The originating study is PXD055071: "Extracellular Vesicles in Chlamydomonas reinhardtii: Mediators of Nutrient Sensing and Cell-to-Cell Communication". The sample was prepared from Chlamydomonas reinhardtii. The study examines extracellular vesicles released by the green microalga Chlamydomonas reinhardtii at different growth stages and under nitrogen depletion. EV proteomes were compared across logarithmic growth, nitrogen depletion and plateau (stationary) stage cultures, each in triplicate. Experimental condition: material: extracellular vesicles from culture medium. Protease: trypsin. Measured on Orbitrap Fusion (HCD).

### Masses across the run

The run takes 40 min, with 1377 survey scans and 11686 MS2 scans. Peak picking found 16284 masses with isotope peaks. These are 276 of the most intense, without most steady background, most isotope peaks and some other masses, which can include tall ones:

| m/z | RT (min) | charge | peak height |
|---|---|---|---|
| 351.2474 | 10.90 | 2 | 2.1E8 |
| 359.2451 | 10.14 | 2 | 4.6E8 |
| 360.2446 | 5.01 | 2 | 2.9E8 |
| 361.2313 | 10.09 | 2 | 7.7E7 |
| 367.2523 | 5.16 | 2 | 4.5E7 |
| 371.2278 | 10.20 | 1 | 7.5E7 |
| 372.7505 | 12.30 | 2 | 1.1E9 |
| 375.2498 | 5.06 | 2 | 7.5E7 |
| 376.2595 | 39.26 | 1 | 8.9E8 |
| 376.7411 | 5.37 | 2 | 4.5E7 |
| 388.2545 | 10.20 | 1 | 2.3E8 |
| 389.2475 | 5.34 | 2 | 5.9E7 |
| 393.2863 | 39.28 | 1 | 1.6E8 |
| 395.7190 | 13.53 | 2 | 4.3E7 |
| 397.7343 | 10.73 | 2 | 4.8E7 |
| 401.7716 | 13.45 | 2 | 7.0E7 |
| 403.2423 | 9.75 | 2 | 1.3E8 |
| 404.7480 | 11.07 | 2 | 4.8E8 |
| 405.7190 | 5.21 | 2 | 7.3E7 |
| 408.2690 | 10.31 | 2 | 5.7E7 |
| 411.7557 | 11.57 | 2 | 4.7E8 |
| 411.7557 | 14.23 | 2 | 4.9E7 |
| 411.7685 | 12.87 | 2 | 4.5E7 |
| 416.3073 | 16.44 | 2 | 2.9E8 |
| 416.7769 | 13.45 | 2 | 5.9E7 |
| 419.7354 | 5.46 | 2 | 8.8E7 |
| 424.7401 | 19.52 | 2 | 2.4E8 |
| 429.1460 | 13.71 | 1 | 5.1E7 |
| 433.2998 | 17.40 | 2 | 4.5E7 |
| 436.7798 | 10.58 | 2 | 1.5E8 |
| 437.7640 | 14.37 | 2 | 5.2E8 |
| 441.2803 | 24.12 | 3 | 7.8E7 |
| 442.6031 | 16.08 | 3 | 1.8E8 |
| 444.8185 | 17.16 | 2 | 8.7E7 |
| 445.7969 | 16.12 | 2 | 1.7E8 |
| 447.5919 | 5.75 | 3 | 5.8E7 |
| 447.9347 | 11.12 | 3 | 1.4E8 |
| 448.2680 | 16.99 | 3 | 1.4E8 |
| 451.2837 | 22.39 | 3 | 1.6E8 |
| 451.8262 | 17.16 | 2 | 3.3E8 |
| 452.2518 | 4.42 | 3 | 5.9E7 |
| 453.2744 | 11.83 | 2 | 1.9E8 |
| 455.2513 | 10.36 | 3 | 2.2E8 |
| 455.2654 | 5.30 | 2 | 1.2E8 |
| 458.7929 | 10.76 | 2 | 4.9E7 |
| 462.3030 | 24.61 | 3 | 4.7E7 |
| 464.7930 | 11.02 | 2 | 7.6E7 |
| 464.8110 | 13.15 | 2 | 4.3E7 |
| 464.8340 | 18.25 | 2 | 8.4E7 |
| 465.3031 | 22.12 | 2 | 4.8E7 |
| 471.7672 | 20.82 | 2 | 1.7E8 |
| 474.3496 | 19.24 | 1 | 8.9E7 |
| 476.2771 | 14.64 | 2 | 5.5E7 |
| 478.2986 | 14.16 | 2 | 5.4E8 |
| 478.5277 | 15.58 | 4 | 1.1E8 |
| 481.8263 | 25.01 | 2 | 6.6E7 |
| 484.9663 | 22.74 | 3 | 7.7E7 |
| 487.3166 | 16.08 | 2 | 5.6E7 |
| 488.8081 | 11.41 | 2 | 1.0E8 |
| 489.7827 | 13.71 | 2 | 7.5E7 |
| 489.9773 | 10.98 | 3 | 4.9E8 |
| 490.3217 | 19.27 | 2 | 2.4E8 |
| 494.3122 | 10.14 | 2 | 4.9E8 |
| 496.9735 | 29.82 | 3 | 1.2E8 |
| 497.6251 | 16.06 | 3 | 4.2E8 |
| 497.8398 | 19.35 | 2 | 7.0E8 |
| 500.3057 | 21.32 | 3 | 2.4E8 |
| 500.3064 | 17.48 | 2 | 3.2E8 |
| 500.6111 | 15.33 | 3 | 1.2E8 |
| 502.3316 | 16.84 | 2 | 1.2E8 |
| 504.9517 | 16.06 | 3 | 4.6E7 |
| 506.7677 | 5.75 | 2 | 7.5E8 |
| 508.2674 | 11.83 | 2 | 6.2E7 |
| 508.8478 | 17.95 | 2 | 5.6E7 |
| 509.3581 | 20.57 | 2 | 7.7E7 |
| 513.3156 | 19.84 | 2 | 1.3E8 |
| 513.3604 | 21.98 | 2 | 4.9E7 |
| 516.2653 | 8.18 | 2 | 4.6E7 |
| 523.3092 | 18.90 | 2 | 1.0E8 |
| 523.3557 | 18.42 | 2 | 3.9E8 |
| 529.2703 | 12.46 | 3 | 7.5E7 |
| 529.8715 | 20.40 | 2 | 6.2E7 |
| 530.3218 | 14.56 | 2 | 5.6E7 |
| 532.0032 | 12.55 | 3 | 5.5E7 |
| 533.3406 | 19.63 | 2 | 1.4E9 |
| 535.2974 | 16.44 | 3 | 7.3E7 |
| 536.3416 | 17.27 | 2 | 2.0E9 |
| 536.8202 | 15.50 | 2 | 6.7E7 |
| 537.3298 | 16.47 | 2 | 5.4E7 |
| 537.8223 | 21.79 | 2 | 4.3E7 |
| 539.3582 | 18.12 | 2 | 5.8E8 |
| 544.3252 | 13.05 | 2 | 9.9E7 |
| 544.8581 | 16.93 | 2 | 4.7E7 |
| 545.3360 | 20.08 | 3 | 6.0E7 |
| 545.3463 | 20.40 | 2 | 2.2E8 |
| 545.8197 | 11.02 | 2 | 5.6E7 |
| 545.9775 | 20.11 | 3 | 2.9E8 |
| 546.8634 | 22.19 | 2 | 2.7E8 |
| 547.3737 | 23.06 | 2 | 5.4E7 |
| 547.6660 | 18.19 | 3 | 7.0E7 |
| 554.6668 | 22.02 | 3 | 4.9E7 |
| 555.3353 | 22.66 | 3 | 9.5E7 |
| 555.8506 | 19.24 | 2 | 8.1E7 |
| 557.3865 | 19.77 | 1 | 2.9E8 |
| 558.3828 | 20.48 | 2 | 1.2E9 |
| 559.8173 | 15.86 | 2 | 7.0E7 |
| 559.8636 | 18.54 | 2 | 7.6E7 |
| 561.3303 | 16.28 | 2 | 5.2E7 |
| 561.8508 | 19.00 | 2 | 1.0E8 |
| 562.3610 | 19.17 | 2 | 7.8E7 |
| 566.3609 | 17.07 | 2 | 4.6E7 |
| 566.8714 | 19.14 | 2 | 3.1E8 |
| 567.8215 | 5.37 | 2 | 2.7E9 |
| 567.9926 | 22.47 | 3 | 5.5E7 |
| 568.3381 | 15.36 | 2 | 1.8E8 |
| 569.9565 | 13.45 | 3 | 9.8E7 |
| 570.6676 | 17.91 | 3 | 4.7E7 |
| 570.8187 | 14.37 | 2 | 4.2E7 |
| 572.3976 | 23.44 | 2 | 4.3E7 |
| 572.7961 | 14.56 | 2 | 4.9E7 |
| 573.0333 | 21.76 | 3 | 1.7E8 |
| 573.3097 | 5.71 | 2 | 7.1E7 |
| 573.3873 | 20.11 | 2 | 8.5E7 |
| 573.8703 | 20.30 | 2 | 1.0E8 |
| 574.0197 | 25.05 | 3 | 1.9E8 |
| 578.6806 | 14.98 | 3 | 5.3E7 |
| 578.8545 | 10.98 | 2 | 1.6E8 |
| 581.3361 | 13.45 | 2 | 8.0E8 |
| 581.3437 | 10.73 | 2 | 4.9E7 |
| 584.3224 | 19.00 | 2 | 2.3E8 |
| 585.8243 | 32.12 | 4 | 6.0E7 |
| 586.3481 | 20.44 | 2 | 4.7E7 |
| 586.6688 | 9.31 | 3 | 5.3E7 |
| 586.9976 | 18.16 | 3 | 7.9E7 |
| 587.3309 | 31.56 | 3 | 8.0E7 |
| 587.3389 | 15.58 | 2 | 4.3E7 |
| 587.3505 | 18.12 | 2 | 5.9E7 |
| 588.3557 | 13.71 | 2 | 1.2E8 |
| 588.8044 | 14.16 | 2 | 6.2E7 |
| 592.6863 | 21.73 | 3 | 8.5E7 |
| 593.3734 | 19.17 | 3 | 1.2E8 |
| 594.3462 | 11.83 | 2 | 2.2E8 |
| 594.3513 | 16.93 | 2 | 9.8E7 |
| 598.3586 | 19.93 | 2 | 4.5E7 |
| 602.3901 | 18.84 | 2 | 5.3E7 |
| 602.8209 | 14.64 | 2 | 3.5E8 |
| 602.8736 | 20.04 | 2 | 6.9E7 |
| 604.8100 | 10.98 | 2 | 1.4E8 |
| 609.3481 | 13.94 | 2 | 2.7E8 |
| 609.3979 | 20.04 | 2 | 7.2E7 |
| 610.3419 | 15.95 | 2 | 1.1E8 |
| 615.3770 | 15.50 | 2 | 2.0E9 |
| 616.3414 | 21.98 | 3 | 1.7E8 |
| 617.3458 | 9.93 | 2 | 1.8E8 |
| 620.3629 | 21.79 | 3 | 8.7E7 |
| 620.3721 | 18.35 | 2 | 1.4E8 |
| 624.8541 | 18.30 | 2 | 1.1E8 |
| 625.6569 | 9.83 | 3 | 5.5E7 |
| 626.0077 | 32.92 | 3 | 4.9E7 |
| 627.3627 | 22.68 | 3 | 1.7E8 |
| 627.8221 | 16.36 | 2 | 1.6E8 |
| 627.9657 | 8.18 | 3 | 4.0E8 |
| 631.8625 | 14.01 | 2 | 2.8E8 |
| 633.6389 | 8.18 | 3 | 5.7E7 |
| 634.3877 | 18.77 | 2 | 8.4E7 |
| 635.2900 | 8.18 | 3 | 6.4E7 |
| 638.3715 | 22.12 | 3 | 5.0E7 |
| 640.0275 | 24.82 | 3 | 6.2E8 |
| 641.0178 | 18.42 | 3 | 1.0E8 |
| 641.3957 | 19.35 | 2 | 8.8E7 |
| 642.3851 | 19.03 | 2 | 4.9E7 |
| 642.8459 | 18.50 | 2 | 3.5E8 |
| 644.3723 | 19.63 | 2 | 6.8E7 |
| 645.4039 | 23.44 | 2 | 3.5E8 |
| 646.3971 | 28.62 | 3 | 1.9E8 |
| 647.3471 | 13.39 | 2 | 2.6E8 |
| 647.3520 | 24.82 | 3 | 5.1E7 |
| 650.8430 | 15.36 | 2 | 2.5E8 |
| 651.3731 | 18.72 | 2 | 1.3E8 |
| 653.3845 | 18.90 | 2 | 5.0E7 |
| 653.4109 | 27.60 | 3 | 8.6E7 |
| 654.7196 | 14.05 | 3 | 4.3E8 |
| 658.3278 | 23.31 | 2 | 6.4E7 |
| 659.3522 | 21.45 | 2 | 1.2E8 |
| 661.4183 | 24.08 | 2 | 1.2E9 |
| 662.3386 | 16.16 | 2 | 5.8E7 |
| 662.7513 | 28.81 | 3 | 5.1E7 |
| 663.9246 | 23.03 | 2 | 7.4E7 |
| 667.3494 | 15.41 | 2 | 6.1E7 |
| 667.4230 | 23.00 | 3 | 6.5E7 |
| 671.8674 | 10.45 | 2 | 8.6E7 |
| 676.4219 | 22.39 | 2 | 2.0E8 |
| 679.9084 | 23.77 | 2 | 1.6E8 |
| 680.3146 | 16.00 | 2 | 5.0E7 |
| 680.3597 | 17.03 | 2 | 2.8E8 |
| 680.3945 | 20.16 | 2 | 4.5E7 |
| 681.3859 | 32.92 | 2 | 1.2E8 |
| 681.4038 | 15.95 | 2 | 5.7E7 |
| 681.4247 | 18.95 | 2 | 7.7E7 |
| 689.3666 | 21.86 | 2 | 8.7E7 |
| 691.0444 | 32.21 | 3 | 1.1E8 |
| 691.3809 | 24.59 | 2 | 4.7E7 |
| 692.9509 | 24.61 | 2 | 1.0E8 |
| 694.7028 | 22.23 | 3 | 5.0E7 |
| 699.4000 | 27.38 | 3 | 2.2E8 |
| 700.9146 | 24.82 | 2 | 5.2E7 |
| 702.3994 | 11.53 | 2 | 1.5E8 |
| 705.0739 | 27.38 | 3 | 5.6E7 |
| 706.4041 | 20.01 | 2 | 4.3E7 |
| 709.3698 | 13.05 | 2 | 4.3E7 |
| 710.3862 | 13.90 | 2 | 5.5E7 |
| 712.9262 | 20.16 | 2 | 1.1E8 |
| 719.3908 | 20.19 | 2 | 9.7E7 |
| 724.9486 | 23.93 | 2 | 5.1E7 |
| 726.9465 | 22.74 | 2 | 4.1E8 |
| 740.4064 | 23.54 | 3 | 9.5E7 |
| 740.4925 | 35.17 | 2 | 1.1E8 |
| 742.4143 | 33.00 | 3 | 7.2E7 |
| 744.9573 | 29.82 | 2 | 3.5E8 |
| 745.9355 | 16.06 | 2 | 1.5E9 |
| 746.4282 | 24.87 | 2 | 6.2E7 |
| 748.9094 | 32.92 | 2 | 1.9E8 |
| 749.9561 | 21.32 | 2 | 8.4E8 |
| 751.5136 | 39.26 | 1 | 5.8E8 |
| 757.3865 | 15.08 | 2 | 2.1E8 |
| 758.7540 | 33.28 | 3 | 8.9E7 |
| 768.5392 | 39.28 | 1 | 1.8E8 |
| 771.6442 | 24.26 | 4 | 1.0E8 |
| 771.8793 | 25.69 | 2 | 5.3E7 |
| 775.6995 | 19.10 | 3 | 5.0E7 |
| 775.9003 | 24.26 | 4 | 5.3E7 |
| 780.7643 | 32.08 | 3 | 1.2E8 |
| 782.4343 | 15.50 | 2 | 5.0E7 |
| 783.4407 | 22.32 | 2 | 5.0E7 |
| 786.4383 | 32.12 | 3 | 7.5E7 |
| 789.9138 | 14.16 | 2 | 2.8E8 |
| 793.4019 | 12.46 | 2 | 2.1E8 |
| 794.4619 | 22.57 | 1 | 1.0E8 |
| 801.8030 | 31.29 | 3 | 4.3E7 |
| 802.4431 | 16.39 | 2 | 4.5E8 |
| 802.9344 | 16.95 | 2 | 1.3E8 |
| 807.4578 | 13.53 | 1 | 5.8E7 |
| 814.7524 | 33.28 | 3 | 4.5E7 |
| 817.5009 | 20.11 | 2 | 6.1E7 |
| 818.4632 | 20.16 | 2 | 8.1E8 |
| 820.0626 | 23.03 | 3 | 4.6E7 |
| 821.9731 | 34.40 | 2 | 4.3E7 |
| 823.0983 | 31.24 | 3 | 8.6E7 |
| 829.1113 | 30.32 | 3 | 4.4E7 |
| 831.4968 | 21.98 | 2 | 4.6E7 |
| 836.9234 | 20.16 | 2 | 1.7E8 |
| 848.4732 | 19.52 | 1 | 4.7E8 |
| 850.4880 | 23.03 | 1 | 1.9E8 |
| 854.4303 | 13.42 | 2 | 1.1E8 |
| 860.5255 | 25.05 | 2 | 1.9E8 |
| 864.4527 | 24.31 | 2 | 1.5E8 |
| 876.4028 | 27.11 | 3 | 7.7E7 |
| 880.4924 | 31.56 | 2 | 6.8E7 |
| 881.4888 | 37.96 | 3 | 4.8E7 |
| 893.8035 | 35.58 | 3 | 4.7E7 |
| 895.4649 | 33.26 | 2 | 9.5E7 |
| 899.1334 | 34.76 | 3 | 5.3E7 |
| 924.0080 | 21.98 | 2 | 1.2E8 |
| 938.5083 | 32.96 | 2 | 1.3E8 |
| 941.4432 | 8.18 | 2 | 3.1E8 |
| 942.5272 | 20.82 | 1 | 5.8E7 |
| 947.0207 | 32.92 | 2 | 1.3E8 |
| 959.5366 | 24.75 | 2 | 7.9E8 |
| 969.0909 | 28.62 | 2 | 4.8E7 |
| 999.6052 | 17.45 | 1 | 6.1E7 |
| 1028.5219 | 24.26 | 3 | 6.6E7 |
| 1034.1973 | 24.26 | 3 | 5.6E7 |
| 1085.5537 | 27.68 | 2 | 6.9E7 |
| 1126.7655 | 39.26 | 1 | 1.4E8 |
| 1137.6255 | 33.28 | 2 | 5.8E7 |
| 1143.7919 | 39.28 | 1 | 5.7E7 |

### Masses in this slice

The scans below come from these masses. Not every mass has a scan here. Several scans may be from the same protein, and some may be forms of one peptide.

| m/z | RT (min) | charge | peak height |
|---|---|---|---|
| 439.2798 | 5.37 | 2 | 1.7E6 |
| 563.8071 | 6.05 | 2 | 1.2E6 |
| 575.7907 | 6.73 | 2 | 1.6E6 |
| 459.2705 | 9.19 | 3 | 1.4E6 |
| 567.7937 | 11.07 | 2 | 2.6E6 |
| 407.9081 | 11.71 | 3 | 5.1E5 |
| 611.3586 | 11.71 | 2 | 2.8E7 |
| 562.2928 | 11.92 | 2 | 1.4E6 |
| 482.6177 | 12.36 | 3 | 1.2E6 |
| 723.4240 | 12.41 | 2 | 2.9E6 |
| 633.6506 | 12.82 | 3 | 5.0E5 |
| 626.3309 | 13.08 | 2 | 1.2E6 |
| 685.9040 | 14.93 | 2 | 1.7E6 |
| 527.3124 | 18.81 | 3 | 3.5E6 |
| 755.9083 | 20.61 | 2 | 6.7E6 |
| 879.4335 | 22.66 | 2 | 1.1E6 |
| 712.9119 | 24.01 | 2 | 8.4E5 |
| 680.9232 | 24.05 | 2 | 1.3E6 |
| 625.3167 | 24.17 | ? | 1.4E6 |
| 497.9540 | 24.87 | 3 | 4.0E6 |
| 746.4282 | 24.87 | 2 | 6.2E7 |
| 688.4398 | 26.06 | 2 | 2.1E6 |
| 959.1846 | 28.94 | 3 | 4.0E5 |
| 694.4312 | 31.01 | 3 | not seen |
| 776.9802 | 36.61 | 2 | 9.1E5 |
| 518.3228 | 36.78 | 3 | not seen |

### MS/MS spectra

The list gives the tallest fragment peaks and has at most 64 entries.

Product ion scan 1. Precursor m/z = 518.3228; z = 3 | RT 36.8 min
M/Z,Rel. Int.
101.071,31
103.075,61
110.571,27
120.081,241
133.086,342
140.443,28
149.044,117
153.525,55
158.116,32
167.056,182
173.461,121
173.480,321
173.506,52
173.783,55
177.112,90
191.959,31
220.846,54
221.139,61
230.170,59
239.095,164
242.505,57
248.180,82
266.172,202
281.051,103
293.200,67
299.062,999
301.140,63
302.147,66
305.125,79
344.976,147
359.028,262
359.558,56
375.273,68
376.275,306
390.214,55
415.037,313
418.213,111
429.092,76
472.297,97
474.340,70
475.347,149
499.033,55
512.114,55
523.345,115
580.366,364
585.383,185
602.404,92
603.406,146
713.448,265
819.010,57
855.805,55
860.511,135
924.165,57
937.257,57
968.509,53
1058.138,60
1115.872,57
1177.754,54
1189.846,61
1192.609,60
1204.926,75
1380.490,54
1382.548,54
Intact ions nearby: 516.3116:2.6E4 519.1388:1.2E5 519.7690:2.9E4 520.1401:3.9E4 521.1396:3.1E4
Matched peaks:
- 376.275: y1
- 523.345: y2
- 580.366: y3
- 472.297: b2
- 585.383: b3
- 713.448: b4
- 860.511: b5
- 101.071: immonium Q
- 120.081: immonium F
- 230.170: tag ion
Best candidate: [TMT6plex]-ELIQFLGFK[TMT6plex]
Probability: 0.99
Alternatives: -

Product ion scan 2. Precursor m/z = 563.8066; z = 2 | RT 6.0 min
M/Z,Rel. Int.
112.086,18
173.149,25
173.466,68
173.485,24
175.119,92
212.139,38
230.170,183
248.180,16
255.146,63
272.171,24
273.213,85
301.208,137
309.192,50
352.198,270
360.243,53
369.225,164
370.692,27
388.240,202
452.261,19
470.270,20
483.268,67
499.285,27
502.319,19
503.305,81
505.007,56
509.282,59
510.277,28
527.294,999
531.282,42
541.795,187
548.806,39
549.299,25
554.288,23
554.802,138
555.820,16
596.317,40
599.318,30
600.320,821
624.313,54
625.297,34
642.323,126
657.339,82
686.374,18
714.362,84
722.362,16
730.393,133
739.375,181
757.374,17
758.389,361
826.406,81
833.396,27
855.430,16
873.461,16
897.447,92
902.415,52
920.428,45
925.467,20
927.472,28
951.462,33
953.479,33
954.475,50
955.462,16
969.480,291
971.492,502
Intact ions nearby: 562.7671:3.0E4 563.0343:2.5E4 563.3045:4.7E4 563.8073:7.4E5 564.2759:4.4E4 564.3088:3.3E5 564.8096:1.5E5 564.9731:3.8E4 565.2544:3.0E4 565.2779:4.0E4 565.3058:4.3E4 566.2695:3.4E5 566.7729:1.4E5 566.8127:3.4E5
Matched peaks:
- 175.119: y1
- 272.171: y2
- 369.225: y3
- 470.270: y4
- 527.294: y5
- 642.323: y6
- 739.375: y7
- 826.406: y8
- 301.208: b1
- 388.240: b2
- 600.320: b4
- 657.339: b5
- 758.389: b6
- 255.146: y2-NH3
- 352.198: y3-NH3
- 452.261: y4-H2O
- 509.282: y5-H2O
- 624.313: y6-H2O
- 625.297: y6-NH3
- 273.213: a1
- 360.243: a2
- 730.393: a6
- 554.802: parent-H2O^2+
- 112.086: immonium R-NH3
- 230.170: tag ion
Best candidate: [TMT6plex]-ASPN[Deamidated]GTPPR
Probability: 0.99
Alternatives: -

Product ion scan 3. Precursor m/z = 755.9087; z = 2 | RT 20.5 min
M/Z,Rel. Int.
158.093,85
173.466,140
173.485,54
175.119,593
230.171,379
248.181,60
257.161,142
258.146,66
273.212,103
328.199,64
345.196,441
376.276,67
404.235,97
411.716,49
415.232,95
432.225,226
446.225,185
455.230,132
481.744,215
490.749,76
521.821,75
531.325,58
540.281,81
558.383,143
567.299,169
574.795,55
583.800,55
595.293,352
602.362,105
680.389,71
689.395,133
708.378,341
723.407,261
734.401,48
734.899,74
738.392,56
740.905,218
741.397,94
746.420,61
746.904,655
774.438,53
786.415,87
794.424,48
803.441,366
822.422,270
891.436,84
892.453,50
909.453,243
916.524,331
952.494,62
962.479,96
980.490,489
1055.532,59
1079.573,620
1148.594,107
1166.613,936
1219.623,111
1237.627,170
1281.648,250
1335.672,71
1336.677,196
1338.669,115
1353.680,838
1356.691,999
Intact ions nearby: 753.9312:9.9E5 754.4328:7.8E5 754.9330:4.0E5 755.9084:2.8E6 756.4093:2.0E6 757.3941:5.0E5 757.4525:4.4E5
Matched peaks:
- 175.119: y1
- 531.325: y5
- 602.362: y6
- 689.395: y7
- 803.441: y8
- 916.524: y9
- 1166.613: y11
- 345.196: b1
- 432.225: b2
- 595.293: b3
- 708.378: b4
- 822.422: b5
- 909.453: b6
- 980.490: b7
- 1237.627: b10
- 158.093: y1-NH3
- 257.161: y2-NH3
- 328.199: y3-NH3
- 415.232: y4-NH3
- 786.415: y8-NH3
- 891.436: b6-H2O
- 962.479: b7-H2O
- 1219.623: b10-H2O
- 404.235: a2
- 567.299: a3
- 794.424: a5
- 952.494: a7
- 746.904: parent-H2O^2+
- 258.146: int. SAV
- 230.171: tag ion
Best candidate: [TMT6plex]-DSYLNSAVSAVR
Probability: 0.99
Alternatives: -

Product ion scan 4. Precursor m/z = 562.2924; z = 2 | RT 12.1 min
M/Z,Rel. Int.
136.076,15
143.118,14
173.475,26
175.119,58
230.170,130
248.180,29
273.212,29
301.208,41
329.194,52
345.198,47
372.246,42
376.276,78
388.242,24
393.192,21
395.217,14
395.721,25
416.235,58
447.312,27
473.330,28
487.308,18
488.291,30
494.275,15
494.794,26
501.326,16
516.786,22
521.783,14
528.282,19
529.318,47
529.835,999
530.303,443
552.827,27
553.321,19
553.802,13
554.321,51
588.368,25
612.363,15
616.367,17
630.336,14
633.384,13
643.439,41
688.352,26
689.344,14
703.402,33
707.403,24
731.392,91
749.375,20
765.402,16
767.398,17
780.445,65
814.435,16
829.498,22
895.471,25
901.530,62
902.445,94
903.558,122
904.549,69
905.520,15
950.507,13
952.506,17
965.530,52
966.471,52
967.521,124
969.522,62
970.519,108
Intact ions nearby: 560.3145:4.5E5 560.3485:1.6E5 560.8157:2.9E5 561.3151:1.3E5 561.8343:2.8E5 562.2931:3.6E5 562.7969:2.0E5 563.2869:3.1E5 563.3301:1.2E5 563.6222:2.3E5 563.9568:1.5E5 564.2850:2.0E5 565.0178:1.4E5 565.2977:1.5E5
Matched peaks:
- 175.119: y1
- 393.192: y3
- 301.208: b1
- 372.246: b2
- 616.367: b4
- 731.392: b5
- 329.194: y3-CH4SO
- 814.435: b6-CH4SO
- 273.212: a1
- 588.368: a4
- 703.402: a5
- 230.170: tag ion
Best candidate: [TMT6plex]-AAPFDM[Oxidation]AR
Probability: 0.90
Alternatives: -

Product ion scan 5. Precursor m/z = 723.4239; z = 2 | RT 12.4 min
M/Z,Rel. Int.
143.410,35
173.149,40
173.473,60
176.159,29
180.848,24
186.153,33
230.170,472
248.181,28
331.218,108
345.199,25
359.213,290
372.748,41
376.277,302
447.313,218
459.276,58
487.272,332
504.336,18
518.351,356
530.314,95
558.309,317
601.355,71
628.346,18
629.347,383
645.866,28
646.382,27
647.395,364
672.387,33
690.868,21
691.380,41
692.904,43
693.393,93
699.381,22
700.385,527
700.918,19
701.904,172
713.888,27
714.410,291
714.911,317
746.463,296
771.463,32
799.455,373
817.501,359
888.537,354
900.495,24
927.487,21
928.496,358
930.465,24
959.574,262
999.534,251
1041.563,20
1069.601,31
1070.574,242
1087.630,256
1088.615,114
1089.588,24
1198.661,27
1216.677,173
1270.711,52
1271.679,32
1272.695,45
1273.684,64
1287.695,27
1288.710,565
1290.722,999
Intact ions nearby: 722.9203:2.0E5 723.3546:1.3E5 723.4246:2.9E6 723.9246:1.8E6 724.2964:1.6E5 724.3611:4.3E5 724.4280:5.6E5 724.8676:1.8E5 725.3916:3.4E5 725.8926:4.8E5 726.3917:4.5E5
Matched peaks:
- 376.277: y1
- 447.313: y2
- 518.351: y3
- 647.395: y4
- 746.463: y5
- 817.501: y6
- 888.537: y7
- 959.574: y8
- 1087.630: y9
- 359.213: b1
- 487.272: b2
- 558.309: b3
- 629.347: b4
- 700.385: b5
- 799.455: b6
- 928.496: b7
- 999.534: b8
- 1070.574: b9
- 331.218: a1
- 459.276: a2
- 530.314: a3
- 601.355: a4
- 672.387: a5
- 771.463: a6
- 900.495: a7
- 714.911: parent-NH3^2+
- 230.170: tag ion
Best candidate: [TMT6plex]-EQAAAVEAAK[TMT6plex]
Probability: 0.99
Alternatives: -

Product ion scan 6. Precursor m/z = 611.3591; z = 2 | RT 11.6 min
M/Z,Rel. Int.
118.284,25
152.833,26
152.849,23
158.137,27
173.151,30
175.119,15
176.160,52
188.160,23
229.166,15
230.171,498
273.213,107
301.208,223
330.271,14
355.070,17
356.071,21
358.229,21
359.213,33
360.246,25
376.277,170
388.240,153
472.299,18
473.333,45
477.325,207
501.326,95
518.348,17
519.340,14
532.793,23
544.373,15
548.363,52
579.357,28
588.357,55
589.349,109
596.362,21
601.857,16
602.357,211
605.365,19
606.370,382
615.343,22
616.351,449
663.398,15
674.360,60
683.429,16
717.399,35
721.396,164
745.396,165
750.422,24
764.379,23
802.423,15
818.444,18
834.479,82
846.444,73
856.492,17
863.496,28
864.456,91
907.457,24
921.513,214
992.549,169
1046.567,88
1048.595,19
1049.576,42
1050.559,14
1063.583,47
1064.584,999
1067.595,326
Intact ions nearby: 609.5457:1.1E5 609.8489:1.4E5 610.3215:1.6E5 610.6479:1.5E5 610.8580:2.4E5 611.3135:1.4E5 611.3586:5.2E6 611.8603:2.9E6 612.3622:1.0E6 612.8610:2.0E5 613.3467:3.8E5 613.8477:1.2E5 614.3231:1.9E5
Matched peaks:
- 376.277: y1
- 477.325: y2
- 606.370: y3
- 721.396: y4
- 834.479: y5
- 921.513: y6
- 301.208: b1
- 388.240: b2
- 501.326: b3
- 616.351: b4
- 745.396: b5
- 846.444: b6
- 588.357: y3-H2O
- 273.213: a1
- 360.246: a2
- 473.333: a3
- 717.399: a5
- 818.444: a6
- 602.357: parent-H2O^2+
- 230.171: tag ion
Best candidate: [TMT6plex]-ASLDETK[TMT6plex]
Probability: 0.98
Alternatives: -

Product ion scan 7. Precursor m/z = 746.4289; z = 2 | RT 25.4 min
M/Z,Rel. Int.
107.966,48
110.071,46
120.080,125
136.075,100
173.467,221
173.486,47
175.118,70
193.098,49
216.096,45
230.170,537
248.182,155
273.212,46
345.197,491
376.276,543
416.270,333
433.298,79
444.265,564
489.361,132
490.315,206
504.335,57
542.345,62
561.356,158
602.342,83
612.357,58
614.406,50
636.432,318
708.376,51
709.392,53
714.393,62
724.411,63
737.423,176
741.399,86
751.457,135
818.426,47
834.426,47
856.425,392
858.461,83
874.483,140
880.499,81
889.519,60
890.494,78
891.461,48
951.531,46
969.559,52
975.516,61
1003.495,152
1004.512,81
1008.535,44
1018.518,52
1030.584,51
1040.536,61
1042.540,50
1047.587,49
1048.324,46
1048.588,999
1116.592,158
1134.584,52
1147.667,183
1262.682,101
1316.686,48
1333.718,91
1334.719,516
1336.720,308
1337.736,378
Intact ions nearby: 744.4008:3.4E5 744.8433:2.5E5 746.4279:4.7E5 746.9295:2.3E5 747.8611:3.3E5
Matched peaks:
- 376.276: y1
- 489.361: y2
- 636.432: y3
- 751.457: y4
- 880.499: y5
- 951.531: y6
- 1048.588: y7
- 1147.667: y8
- 345.197: b1
- 444.265: b2
- 612.357: b4
- 741.399: b5
- 856.425: b6
- 1003.495: b7
- 1030.584: y7-H2O
- 416.270: a2
- 737.423: parent-H2O^2+
- 120.080: immonium F
- 230.170: tag ion
Best candidate: [TMT6plex]-DVPAEDFIK[TMT6plex]
Probability: 0.99
Alternatives: -

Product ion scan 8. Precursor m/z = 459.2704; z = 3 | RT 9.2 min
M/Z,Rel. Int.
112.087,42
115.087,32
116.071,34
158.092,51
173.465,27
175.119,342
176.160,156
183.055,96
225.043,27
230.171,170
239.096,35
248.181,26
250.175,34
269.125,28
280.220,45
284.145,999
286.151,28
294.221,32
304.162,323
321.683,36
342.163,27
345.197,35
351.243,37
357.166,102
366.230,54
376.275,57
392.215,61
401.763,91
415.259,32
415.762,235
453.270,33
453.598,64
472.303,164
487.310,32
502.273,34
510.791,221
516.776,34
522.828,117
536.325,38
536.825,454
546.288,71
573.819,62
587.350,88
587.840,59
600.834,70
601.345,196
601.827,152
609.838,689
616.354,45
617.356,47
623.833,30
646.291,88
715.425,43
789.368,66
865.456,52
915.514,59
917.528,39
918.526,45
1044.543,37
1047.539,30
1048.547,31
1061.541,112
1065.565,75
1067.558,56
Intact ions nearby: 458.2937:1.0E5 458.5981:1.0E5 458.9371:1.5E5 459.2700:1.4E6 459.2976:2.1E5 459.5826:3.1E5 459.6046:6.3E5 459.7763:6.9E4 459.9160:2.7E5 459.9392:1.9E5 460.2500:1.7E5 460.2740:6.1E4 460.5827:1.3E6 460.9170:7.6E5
Matched peaks:
- 175.119: y1
- 304.162: y2
- 546.288: y4
- 789.368: y6
- 294.221: b1^2+
- 351.243: b2^2+
- 415.762: b3^2+
- 472.303: b4^2+
- 536.825: b5^2+
- 601.345: b6^2+
- 158.092: y1-NH3
- 286.151: y2-H2O
- 453.270: parent-H2O^3+
- 453.598: parent-NH3^3+
- 112.087: immonium R-NH3
- 230.171: tag ion
Best candidate: [TMT6plex]-K[TMT6plex]NELEER
Probability: 0.98
Alternatives: -

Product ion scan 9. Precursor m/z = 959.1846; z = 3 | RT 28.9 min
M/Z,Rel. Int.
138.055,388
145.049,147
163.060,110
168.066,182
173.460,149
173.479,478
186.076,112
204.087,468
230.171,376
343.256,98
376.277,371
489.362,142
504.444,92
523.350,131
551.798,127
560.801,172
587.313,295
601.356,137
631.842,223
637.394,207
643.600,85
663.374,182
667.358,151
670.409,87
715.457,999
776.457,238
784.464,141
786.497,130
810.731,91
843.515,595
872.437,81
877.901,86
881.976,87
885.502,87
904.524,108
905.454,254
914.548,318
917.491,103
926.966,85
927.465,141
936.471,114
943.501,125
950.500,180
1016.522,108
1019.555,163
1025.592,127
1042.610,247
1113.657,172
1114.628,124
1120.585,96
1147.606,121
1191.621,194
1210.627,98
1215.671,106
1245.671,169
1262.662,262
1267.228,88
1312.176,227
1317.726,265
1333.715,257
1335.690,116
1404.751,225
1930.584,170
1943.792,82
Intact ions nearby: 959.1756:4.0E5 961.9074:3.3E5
Matched peaks:
- 376.277: y1
- 489.362: y2
- 715.457: y4
- 786.497: y5
- 843.515: y6
- 914.548: y7
- 1042.610: y8
- 1113.657: y9
- 663.374: b4
- 776.457: b5
- 904.524: b6
- 1019.555: b7
- 1120.585: b8
- 1191.621: b9
- 1262.662: b10
- 1333.715: b11
- 1404.751: b12
- 1025.592: y8-NH3
- 230.171: tag ion
Best candidate: [TMT6plex]-AAQYLQDTAAAATQQAQAGAPELK[TMT6plex] isolated at M+1
Probability: 0.99
Alternatives: -

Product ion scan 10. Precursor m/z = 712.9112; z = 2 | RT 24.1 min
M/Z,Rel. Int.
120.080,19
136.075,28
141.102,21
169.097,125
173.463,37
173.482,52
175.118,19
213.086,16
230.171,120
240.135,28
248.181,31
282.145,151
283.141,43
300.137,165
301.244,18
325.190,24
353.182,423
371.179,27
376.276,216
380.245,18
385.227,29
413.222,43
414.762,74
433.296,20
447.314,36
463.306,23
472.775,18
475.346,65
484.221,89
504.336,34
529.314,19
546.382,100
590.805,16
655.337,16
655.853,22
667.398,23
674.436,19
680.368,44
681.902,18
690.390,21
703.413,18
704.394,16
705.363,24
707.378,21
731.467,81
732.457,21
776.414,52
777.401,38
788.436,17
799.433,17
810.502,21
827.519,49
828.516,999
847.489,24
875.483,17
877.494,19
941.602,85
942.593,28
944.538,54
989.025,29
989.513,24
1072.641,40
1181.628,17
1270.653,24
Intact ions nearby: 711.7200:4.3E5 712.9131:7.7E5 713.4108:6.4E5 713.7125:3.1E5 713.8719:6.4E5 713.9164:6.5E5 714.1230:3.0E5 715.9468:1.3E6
Matched peaks:
- 376.276: y1
- 475.346: y2
- 546.382: y3
- 674.436: y4
- 731.467: y5
- 828.516: y6
- 414.762: y6^2+
- 941.602: y7
- 1072.641: y8
- 282.145: b3
- 353.182: b4
- 484.221: b5
- 325.190: a4
- 704.394: parent-NH3^2+
- 141.102: int. AP-CO
- 169.097: int. AP
- 240.135: int. APA
- 283.141: int. PGQ
- 300.137: int. PAM
- 371.179: int. APAM
- 413.222: int. PAML
- 230.171: tag ion
Best candidate: [Acetyl]-AAPAMLPGQAVK[TMT6plex]
Probability: 0.99
Alternatives: -

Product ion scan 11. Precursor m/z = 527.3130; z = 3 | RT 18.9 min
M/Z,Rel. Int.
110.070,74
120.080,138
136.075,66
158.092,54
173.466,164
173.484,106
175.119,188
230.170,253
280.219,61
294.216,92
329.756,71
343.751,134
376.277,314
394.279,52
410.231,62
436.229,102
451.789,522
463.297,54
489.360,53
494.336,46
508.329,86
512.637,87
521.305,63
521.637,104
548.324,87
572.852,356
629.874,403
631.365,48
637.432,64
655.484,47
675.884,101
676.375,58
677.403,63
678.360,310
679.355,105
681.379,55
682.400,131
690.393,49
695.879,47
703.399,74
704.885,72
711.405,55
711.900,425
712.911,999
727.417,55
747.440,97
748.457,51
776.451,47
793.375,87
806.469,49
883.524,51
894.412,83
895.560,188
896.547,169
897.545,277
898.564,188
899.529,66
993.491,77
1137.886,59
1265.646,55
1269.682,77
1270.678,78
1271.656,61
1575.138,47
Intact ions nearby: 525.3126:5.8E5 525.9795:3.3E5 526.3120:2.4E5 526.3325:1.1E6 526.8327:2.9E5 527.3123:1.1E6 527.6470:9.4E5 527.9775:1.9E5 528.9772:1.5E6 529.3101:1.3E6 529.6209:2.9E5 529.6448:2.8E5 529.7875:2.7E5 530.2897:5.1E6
Matched peaks:
- 175.119: y1
- 436.229: y3
- 678.360: y5
- 793.375: y6
- 993.491: y8
- 294.216: b1^2+
- 343.751: b2^2+
- 394.279: b3^2+
- 451.789: b4^2+
- 508.329: b5^2+
- 572.852: b6^2+
- 629.874: b7^2+
- 703.399: b8^2+
- 158.092: y1-NH3
- 521.305: parent-H2O^3+
- 521.637: parent-NH3^3+
- 120.080: immonium F
- 230.170: tag ion
Best candidate: [TMT6plex]-K[TMT6plex]VTDLENFR
Probability: 0.99
Alternatives: -

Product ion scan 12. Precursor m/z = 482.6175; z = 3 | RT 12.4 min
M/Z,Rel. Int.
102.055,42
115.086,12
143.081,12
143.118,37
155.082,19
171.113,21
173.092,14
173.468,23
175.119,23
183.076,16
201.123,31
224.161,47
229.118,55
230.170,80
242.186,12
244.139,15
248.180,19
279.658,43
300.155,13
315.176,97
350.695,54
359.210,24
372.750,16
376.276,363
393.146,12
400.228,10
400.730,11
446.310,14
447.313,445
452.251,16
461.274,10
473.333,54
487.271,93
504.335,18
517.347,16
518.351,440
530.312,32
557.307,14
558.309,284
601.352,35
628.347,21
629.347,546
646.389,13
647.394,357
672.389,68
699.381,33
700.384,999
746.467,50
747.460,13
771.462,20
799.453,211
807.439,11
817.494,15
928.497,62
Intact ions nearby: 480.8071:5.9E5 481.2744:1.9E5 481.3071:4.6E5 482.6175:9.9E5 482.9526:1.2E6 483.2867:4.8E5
Same neutral mass as scan 5, at another charge and at about the same time. Shared peaks include that scan's b6, b7, y1, y2, y3, y4, y5 and y6.
Matched peaks:
- 376.276: y1
- 447.313: y2
- 224.161: y2^2+
- 518.351: y3
- 647.394: y4
- 746.467: y5
- 817.494: y6
- 359.210: b1
- 487.271: b2
- 558.309: b3
- 629.347: b4
- 700.384: b5
- 799.453: b6
- 928.497: b7
- 530.312: a3
- 601.352: a4
- 672.389: a5
- 771.462: a6
- 115.086: int. AA-CO
- 143.081: int. AA
- 143.118: int. AV-CO
- 171.113: int. AV
- 201.123: int. VE-CO
- 229.118: int. VE
- 300.155: int. AVE
- 102.055: immonium E
- 230.170: tag ion
Best candidate: [TMT6plex]-EQAAAVEAAK[TMT6plex]
Probability: 0.99
Alternatives: -

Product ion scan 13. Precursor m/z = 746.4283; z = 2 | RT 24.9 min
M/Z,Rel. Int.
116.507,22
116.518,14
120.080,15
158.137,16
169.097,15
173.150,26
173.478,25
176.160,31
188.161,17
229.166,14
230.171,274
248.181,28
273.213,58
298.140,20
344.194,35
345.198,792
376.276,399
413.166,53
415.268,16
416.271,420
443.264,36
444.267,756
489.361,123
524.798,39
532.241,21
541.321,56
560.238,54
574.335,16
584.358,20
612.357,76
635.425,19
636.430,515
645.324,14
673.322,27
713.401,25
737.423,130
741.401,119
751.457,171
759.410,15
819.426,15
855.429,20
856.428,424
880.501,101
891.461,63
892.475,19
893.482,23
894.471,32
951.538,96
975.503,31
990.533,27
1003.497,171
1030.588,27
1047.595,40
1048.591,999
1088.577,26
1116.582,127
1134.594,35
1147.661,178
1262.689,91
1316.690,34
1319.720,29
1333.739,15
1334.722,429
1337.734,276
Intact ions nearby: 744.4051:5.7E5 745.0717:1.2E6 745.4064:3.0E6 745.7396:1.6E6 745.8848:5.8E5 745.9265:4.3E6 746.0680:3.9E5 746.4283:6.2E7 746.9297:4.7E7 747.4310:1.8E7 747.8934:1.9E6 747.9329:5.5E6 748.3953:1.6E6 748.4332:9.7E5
The same precursor as scan 7. Recurring here: scan 7's y1, y2, y3, y4, y5, y6, y7 and y8.
Matched peaks:
- 376.276: y1
- 489.361: y2
- 636.430: y3
- 751.457: y4
- 880.501: y5
- 951.538: y6
- 1048.591: y7
- 524.798: y7^2+
- 1147.661: y8
- 574.335: y8^2+
- 345.198: b1
- 444.267: b2
- 541.321: b3
- 612.357: b4
- 741.401: b5
- 856.428: b6
- 1003.497: b7
- 1116.582: b8
- 1030.588: y7-H2O
- 416.271: a2
- 713.401: a5
- 975.503: a7
- 737.423: parent-H2O^2+
- 169.097: int. PA
- 298.140: int. PAE
- 413.166: int. PAED
- 560.238: int. PAEDF
- 673.322: int. PAEDFI
- 120.080: immonium F
- 230.171: tag ion
Best candidate: [TMT6plex]-DVPAEDFIK[TMT6plex]
Probability: 0.99
Alternatives: -

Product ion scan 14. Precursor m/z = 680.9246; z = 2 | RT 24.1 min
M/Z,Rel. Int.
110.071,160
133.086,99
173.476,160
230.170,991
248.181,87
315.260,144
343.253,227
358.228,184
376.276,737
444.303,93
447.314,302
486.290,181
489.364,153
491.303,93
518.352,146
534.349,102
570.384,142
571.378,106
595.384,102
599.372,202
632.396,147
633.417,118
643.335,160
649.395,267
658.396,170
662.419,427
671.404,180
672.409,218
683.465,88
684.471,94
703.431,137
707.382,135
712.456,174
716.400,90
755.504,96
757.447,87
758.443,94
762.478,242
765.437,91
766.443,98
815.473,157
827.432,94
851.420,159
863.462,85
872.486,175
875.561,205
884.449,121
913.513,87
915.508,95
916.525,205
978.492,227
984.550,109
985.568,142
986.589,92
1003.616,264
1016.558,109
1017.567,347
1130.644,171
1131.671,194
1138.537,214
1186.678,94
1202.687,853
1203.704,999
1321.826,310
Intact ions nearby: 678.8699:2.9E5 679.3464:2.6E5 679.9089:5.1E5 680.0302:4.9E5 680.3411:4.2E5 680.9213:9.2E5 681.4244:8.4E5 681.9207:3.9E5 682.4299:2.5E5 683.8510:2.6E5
Matched peaks:
- 376.276: y1
- 489.364: y2
- 649.395: y3
- 762.478: y4
- 875.561: y5
- 1003.616: y6
- 358.228: b1
- 486.290: b2
- 599.372: b3
- 712.456: b4
- 872.486: b5
- 985.568: b6
- 986.589: y6-NH3
- 571.378: a3
- 672.409: parent-NH3^2+
- 230.170: tag ion
Best candidate: [TMT6plex]-QQLLC[Carbamidomethyl]LK[TMT6plex]
Probability: 0.99
Alternatives: -

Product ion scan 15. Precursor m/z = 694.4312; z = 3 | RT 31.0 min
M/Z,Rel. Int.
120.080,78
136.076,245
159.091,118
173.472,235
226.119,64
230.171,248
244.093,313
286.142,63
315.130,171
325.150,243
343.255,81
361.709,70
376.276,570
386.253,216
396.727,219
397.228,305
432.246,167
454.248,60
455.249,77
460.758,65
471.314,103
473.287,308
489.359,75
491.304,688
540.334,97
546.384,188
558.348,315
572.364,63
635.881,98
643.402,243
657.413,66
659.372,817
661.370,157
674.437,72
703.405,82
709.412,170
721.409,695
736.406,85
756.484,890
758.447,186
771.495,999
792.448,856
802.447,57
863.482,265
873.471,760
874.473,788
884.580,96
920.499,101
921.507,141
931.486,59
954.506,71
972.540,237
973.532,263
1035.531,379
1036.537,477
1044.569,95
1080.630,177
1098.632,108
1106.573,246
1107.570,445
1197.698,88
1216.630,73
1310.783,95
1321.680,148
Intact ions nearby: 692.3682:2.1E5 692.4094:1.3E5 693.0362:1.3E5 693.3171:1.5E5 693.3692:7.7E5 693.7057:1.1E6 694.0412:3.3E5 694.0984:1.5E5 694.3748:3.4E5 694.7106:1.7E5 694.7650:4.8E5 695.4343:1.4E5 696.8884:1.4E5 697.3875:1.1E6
Matched peaks:
- 376.276: y1
- 489.359: y2
- 546.384: y3
- 674.437: y4
- 771.495: y5
- 386.253: y5^2+
- 884.580: y6
- 572.364: b3
- 643.402: b4
- 756.484: b5
- 1098.632: b9
- 1197.698: b10
- 1310.783: b11
- 657.413: y4-NH3
- 1080.630: b9-H2O
- 230.171: tag ion
Best candidate: [TMT6plex]-QTIALPSGTVIPQGLK[TMT6plex]
Probability: 0.98
Alternatives: -

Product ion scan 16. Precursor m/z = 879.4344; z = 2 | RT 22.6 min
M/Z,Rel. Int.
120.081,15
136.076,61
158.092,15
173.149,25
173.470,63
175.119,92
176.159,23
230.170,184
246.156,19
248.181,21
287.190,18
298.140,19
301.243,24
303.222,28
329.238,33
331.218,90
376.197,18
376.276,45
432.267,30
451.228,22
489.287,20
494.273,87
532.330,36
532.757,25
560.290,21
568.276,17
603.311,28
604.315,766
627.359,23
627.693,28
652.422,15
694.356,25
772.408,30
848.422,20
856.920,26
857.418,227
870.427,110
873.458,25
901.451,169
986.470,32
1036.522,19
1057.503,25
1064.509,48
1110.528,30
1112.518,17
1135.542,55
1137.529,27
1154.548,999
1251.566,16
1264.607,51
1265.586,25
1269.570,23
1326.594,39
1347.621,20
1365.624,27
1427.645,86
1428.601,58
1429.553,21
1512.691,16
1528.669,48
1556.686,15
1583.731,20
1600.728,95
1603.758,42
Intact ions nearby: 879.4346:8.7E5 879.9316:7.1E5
Matched peaks:
- 175.119: y1
- 246.156: y2
- 494.273: y4
- 694.356: y6
- 857.418: y7
- 986.470: y8
- 1057.503: y9
- 1154.548: y10
- 1269.570: y11
- 1326.594: y12
- 1427.645: y13
- 331.218: b1
- 432.267: b2
- 489.287: b3
- 604.315: b4
- 772.408: b6
- 901.451: b7
- 1064.509: b8
- 1135.542: b9
- 1264.607: b10
- 1365.624: b11
- 1512.691: b12
- 1583.731: b13
- 158.092: y1-NH3
- 376.197: y3-NH3
- 1137.529: y10-NH3
- 1251.566: y11-H2O
- 1347.621: b11-H2O
- 303.222: a1
- 873.458: a7
- 1036.522: a8
- 870.427: parent-H2O^2+
- 298.140: int. PAE
- 120.081: immonium F
- 136.076: immonium Y
- 230.170: tag ion
Best candidate: [TMT6plex]-TTGDPAEYAETFAR
Probability: 0.99
Alternatives: -

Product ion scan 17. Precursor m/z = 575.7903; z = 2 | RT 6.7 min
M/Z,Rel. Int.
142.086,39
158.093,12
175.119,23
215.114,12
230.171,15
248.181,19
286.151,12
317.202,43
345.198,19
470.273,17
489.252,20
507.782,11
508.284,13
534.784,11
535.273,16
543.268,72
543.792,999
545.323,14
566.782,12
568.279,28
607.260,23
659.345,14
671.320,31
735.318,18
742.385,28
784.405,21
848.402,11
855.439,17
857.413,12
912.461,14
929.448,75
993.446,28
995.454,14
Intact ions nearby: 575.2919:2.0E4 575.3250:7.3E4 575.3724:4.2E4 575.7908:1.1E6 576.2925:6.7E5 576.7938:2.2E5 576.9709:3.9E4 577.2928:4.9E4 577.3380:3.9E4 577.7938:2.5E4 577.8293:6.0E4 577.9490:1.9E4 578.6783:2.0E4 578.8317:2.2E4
Matched peaks:
- 175.119: y1
- 659.345: y6
- 345.198: b1
- 607.260: b3
- 735.318: b4
- 848.402: b5
- 158.093: y1-NH3
- 215.114: y2-NH3
- 286.151: y3-NH3
- 742.385: y7-CH4SO
- 671.320: b4-CH4SO
- 784.405: b5-CH4SO
- 855.439: b6-CH4SO
- 912.461: b7-CH4SO
- 317.202: a1
- 543.792: parent-CH4SO^2+
- 566.782: parent-H2O^2+
- 230.171: tag ion
Best candidate: [TMT6plex]-DM[Oxidation]DQIAGR
Probability: 0.90
Alternatives: -

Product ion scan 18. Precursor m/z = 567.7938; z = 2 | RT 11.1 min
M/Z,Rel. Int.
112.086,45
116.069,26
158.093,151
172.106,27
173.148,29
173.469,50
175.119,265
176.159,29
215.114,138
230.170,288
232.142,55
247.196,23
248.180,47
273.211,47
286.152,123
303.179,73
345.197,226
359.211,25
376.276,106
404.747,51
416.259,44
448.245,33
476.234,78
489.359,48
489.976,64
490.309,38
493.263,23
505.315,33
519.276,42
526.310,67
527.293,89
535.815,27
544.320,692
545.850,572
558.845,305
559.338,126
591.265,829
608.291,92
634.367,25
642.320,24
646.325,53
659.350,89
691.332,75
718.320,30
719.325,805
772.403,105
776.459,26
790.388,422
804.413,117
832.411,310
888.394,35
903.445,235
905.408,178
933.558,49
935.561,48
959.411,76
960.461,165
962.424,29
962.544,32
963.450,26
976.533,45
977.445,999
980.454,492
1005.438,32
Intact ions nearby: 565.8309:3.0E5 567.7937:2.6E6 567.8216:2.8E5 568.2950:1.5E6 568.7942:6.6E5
Relative to scan 17, this peptide measures about 15.99 Da lighter. Recurring here: that scan's b1, y1 and y6. Shifted by that mass: that scan's b3 to 591.265, b4 to 719.325, b5 to 832.411.
Matched peaks:
- 175.119: y1
- 232.142: y2
- 303.179: y3
- 416.259: y4
- 544.320: y5
- 659.350: y6
- 790.388: y7
- 345.197: b1
- 476.234: b2
- 591.265: b3
- 719.325: b4
- 832.411: b5
- 903.445: b6
- 960.461: b7
- 158.093: y1-NH3
- 215.114: y2-NH3
- 286.152: y3-NH3
- 527.293: y5-NH3
- 642.320: y6-NH3
- 448.245: a2
- 691.332: a4
- 804.413: a5
- 112.086: immonium R-NH3
- 230.170: tag ion
Best candidate: [TMT6plex]-DMDQIAGR
Probability: 0.99
Alternatives: -

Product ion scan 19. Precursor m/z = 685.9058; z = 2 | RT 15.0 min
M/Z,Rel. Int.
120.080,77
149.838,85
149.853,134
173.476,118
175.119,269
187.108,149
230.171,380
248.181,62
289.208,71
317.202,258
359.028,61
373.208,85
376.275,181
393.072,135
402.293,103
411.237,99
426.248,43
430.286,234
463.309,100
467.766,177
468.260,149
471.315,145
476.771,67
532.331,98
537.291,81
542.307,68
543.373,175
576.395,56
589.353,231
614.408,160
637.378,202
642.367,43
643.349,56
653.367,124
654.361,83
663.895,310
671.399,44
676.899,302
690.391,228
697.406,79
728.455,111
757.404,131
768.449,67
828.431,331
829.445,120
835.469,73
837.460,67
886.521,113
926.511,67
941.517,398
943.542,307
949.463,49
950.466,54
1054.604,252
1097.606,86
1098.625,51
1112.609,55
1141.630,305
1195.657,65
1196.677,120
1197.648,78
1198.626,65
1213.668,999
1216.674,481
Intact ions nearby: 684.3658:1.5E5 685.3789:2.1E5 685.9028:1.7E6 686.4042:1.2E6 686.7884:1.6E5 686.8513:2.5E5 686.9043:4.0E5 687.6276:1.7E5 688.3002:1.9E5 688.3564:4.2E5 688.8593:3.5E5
Matched peaks:
- 175.119: y1
- 542.307: y6
- 643.349: y7
- 757.404: y8
- 828.431: y9
- 941.517: y10
- 1054.604: y11
- 317.202: b1
- 430.286: b2
- 543.373: b3
- 614.408: b4
- 728.455: b5
- 886.521: b7
- 943.542: b8
- 1097.606: b10
- 1196.677: b11
- 411.237: y4-NH3
- 468.260: y5-NH3
- 926.511: b8-NH3
- 289.208: a1
- 402.293: a2
- 676.899: parent-H2O^2+
- 230.171: tag ion
Best candidate: [TMT6plex]-SIIANTGGPGVR
Probability: 0.90
Alternatives: -

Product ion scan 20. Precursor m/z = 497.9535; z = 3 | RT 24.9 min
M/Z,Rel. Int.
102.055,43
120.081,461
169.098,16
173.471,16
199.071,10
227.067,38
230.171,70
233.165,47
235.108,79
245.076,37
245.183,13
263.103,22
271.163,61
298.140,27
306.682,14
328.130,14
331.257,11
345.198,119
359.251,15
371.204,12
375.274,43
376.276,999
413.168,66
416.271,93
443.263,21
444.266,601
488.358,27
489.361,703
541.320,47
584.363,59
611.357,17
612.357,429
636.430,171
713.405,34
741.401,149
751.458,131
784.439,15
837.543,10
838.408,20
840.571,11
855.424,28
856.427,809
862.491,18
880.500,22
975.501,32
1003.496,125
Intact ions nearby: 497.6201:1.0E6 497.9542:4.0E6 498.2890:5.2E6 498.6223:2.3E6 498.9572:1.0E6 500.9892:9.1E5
Same neutral mass as scan 13, in a different charge state and at about the same time. The peaks in common include that scan's b5, b6, b7, y1, y2, y3, y4 and y5.
Matched peaks:
- 376.276: y1
- 489.361: y2
- 245.183: y2^2+
- 636.430: y3
- 751.458: y4
- 880.500: y5
- 345.198: b1
- 444.266: b2
- 541.320: b3
- 612.357: b4
- 741.401: b5
- 856.427: b6
- 1003.496: b7
- 359.251: y1-NH3
- 862.491: y5-H2O
- 416.271: a2
- 584.363: a4
- 713.405: a5
- 975.501: a7
- 169.098: int. PA
- 227.067: int. ED-H2O
- 235.108: int. DF-CO
- 245.076: int. ED
- 263.103: int. DF
- 298.140: int. PAE
- 413.168: int. PAED
- 102.055: immonium E
- 120.081: immonium F
- 230.171: tag ion
Best candidate: [TMT6plex]-DVPAEDFIK[TMT6plex]
Probability: 0.99
Alternatives: -

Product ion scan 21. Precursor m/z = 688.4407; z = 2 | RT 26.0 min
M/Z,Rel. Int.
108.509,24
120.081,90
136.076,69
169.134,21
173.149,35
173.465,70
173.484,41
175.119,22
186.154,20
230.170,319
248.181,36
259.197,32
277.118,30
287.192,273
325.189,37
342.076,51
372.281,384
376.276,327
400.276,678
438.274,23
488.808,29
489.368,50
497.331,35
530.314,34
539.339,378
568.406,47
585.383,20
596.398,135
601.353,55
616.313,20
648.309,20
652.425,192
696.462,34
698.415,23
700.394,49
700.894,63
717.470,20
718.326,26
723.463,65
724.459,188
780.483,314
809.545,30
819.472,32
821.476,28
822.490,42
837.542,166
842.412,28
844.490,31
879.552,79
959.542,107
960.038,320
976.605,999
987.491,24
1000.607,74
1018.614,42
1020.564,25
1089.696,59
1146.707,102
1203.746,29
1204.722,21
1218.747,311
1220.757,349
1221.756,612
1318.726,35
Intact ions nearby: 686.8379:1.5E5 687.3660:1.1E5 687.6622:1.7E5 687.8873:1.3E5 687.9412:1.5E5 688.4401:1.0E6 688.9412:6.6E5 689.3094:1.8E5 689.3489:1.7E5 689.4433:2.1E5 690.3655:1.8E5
Matched peaks:
- 376.276: y1
- 539.339: y2
- 652.425: y3
- 723.463: y4
- 780.483: y5
- 879.552: y6
- 976.605: y7
- 488.808: y7^2+
- 1089.696: y8
- 287.192: b1
- 400.276: b2
- 497.331: b3
- 596.398: b4
- 724.459: b6
- 837.542: b7
- 1000.607: b8
- 259.197: a1
- 372.281: a2
- 568.406: a4
- 696.462: a6
- 809.545: a7
- 325.189: int. PVGA
- 438.274: int. PVGAI
- 136.076: immonium Y
- 230.170: tag ion
Best candidate: [TMT6plex]-GLPVGAIYK[TMT6plex]
Probability: 0.99
Alternatives: -

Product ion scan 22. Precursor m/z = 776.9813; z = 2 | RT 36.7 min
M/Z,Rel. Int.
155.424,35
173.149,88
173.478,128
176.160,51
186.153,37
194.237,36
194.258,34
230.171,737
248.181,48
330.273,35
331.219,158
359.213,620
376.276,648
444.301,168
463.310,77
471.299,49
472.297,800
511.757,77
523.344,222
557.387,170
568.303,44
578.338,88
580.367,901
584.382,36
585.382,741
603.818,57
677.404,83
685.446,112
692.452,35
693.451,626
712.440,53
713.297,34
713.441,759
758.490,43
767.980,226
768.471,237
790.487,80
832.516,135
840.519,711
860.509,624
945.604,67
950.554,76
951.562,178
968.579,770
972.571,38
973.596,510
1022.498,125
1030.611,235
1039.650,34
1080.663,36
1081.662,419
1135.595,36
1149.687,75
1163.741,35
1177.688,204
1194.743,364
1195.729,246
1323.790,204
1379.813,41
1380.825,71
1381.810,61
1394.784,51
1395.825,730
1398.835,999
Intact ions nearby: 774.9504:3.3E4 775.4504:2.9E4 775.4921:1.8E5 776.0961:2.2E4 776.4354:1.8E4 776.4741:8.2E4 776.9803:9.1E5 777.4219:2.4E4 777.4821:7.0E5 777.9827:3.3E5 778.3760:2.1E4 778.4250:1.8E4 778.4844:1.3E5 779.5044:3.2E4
Same neutral mass as scan 1, at another charge and at about the same time. Recurring here: that scan's b2, b3, b4, b5, y1, y2 and y3.
Matched peaks:
- 376.276: y1
- 523.344: y2
- 580.367: y3
- 693.451: y4
- 840.519: y5
- 968.579: y6
- 1081.662: y7
- 1194.743: y8
- 359.213: b1
- 472.297: b2
- 585.382: b3
- 713.441: b4
- 860.509: b5
- 973.596: b6
- 1030.611: b7
- 1177.688: b8
- 331.219: a1
- 444.301: a2
- 557.387: a3
- 685.446: a4
- 832.516: a5
- 945.604: a6
- 1149.687: a8
- 767.980: parent-H2O^2+
- 768.471: parent-NH3^2+
- 230.171: tag ion
Best candidate: [TMT6plex]-ELIQFLGFK[TMT6plex]
Probability: 0.99
Alternatives: -

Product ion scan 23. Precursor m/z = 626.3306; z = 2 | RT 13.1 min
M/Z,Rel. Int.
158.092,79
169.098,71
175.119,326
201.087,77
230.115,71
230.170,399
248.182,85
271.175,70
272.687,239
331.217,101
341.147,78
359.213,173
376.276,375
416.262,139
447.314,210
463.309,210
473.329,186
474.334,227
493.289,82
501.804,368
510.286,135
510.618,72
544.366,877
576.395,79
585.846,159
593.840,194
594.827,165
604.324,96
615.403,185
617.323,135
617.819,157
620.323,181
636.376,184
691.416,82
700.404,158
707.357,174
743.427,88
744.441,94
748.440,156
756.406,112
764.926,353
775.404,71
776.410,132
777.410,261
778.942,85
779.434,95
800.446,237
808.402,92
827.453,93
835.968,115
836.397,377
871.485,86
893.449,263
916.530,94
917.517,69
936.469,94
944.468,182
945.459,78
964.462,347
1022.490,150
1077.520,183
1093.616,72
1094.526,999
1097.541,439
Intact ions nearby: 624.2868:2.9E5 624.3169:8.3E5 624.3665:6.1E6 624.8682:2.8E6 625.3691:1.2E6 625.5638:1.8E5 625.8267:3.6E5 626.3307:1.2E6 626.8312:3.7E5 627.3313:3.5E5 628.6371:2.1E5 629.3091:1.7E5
Matched peaks:
- 175.119: y1
- 416.262: y3
- 893.449: y7
- 359.213: b1
- 620.323: b3
- 707.357: b4
- 836.397: b5
- 964.462: b6
- 158.092: y1-NH3
- 271.175: y2-NH3
- 331.217: a1
- 808.402: a5
- 936.469: a6
- 617.323: parent-H2O^2+
- 617.819: parent-NH3^2+
- 230.170: tag ion
Best candidate: [TMT6plex]-EFNSEQLR
Probability: 0.99
Alternatives: -

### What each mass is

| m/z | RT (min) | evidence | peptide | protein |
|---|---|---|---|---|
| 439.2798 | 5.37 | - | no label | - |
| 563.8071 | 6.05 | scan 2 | [TMT6plex]-ASPN[Deamidated]GTPPR | D1BLIC |
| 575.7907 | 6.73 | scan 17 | [TMT6plex]-DM[Oxidation]DQIAGR | Small ribosomal subunit protein eS19 (A8I403) |
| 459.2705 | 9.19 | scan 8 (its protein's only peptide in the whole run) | [TMT6plex]-K[TMT6plex]NELEER | MPN domain-containing protein (A0A2K3E5K0) (rests on one peptide) |
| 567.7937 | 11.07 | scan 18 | [TMT6plex]-DMDQIAGR | Small ribosomal subunit protein eS19 (A8I403) |
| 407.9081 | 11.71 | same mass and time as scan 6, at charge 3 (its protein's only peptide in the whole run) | [TMT6plex]-ASLDETK[TMT6plex] | PSBQ (rests on one peptide) |
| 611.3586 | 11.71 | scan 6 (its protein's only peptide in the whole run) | [TMT6plex]-ASLDETK[TMT6plex] | PSBQ (rests on one peptide) |
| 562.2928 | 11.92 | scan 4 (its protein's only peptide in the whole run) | [TMT6plex]-AAPFDM[Oxidation]AR | C-type lectin domain-containing protein (A0A2K3D619) (rests on one peptide) |
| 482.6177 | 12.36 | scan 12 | [TMT6plex]-EQAAAVEAAK[TMT6plex] | D1BLIC |
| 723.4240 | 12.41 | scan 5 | [TMT6plex]-EQAAAVEAAK[TMT6plex] | D1BLIC |
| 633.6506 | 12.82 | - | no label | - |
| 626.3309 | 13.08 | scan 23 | [TMT6plex]-EFNSEQLR | RING-type domain-containing protein (A0A2K3DBC3) |
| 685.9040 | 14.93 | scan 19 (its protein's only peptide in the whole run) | [TMT6plex]-SIIANTGGPGVR | Right handed beta helix domain-containing protein (A0A2K3DCU8) (rests on one peptide) |
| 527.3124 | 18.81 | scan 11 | [TMT6plex]-K[TMT6plex]VTDLENFR | D1BLIC |
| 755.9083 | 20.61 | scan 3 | [TMT6plex]-DSYLNSAVSAVR | Chitin-binding type-2 domain-containing protein (A0A2K3DGN6) |
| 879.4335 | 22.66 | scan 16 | [TMT6plex]-TTGDPAEYAETFAR | RING-type domain-containing protein (A0A2K3DBC3) |
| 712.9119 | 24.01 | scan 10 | [Acetyl]-AAPAMLPGQAVK[TMT6plex] | D1BLIC |
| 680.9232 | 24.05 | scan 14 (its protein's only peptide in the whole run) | [TMT6plex]-QQLLC[Carbamidomethyl]LK[TMT6plex] | Eukaryotic translation initiation factor 3 subunit L (A0A2K3CNQ0) (rests on one peptide) |
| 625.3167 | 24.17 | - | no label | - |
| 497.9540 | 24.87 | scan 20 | [TMT6plex]-DVPAEDFIK[TMT6plex] | Small ribosomal subunit protein eS19 (A8I403) |
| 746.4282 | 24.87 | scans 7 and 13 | [TMT6plex]-DVPAEDFIK[TMT6plex] | Small ribosomal subunit protein eS19 (A8I403) |
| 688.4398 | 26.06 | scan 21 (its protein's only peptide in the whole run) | [TMT6plex]-GLPVGAIYK[TMT6plex] | Bifunctional lysine-specific demethylase and histidyl-hydroxylase (A0A2K3DLP9) (rests on one peptide) |
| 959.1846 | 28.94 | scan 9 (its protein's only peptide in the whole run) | [TMT6plex]-AAQYLQDTAAAATQQAQAGAPELK[TMT6plex] isolated at M+1 | non-specific serine/threonine protein kinase (A0A2K3DIS2) (rests on one peptide) |
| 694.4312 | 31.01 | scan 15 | [TMT6plex]-QTIALPSGTVIPQGLK[TMT6plex] | Chitin-binding type-2 domain-containing protein (A0A2K3DGN6) |
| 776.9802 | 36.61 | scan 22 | [TMT6plex]-ELIQFLGFK[TMT6plex] | Chitin-binding type-2 domain-containing protein (A0A2K3DGN6) |
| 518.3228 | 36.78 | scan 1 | [TMT6plex]-ELIQFLGFK[TMT6plex] | Chitin-binding type-2 domain-containing protein (A0A2K3DGN6) |

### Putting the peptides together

- Scans 1, 3, 15 and 22: 3 peptides of Chitin-binding type-2 domain-containing protein (CHLRE_08g363100v5, A0A2K3DGN6). These scans cover residues 708-716, 922-937 and 1287-1298 of its 1838 residues.
- Scans 2, 5, 10, 11 and 12: 4 peptides of Cytoplasmic dynein 2 light intermediate chain 1 (D1BLIC, Q7XA07). These scans cover residues 2-13, 360-368, 370-379 and 411-419 of its 427 residues.
- Scans 7, 13, 17, 18 and 20: 2 peptides of Small ribosomal subunit protein eS19 (CHLRE_02g106600v5, A8I403). These scans cover residues 11-19 and 134-141 of its 150 residues.
- Scans 16 and 23: 2 peptides of RING-type domain-containing protein (CHLRE_10g453350v5, A0A2K3DBC3). These scans cover residues 95-108 and 668-675 of its 715 residues.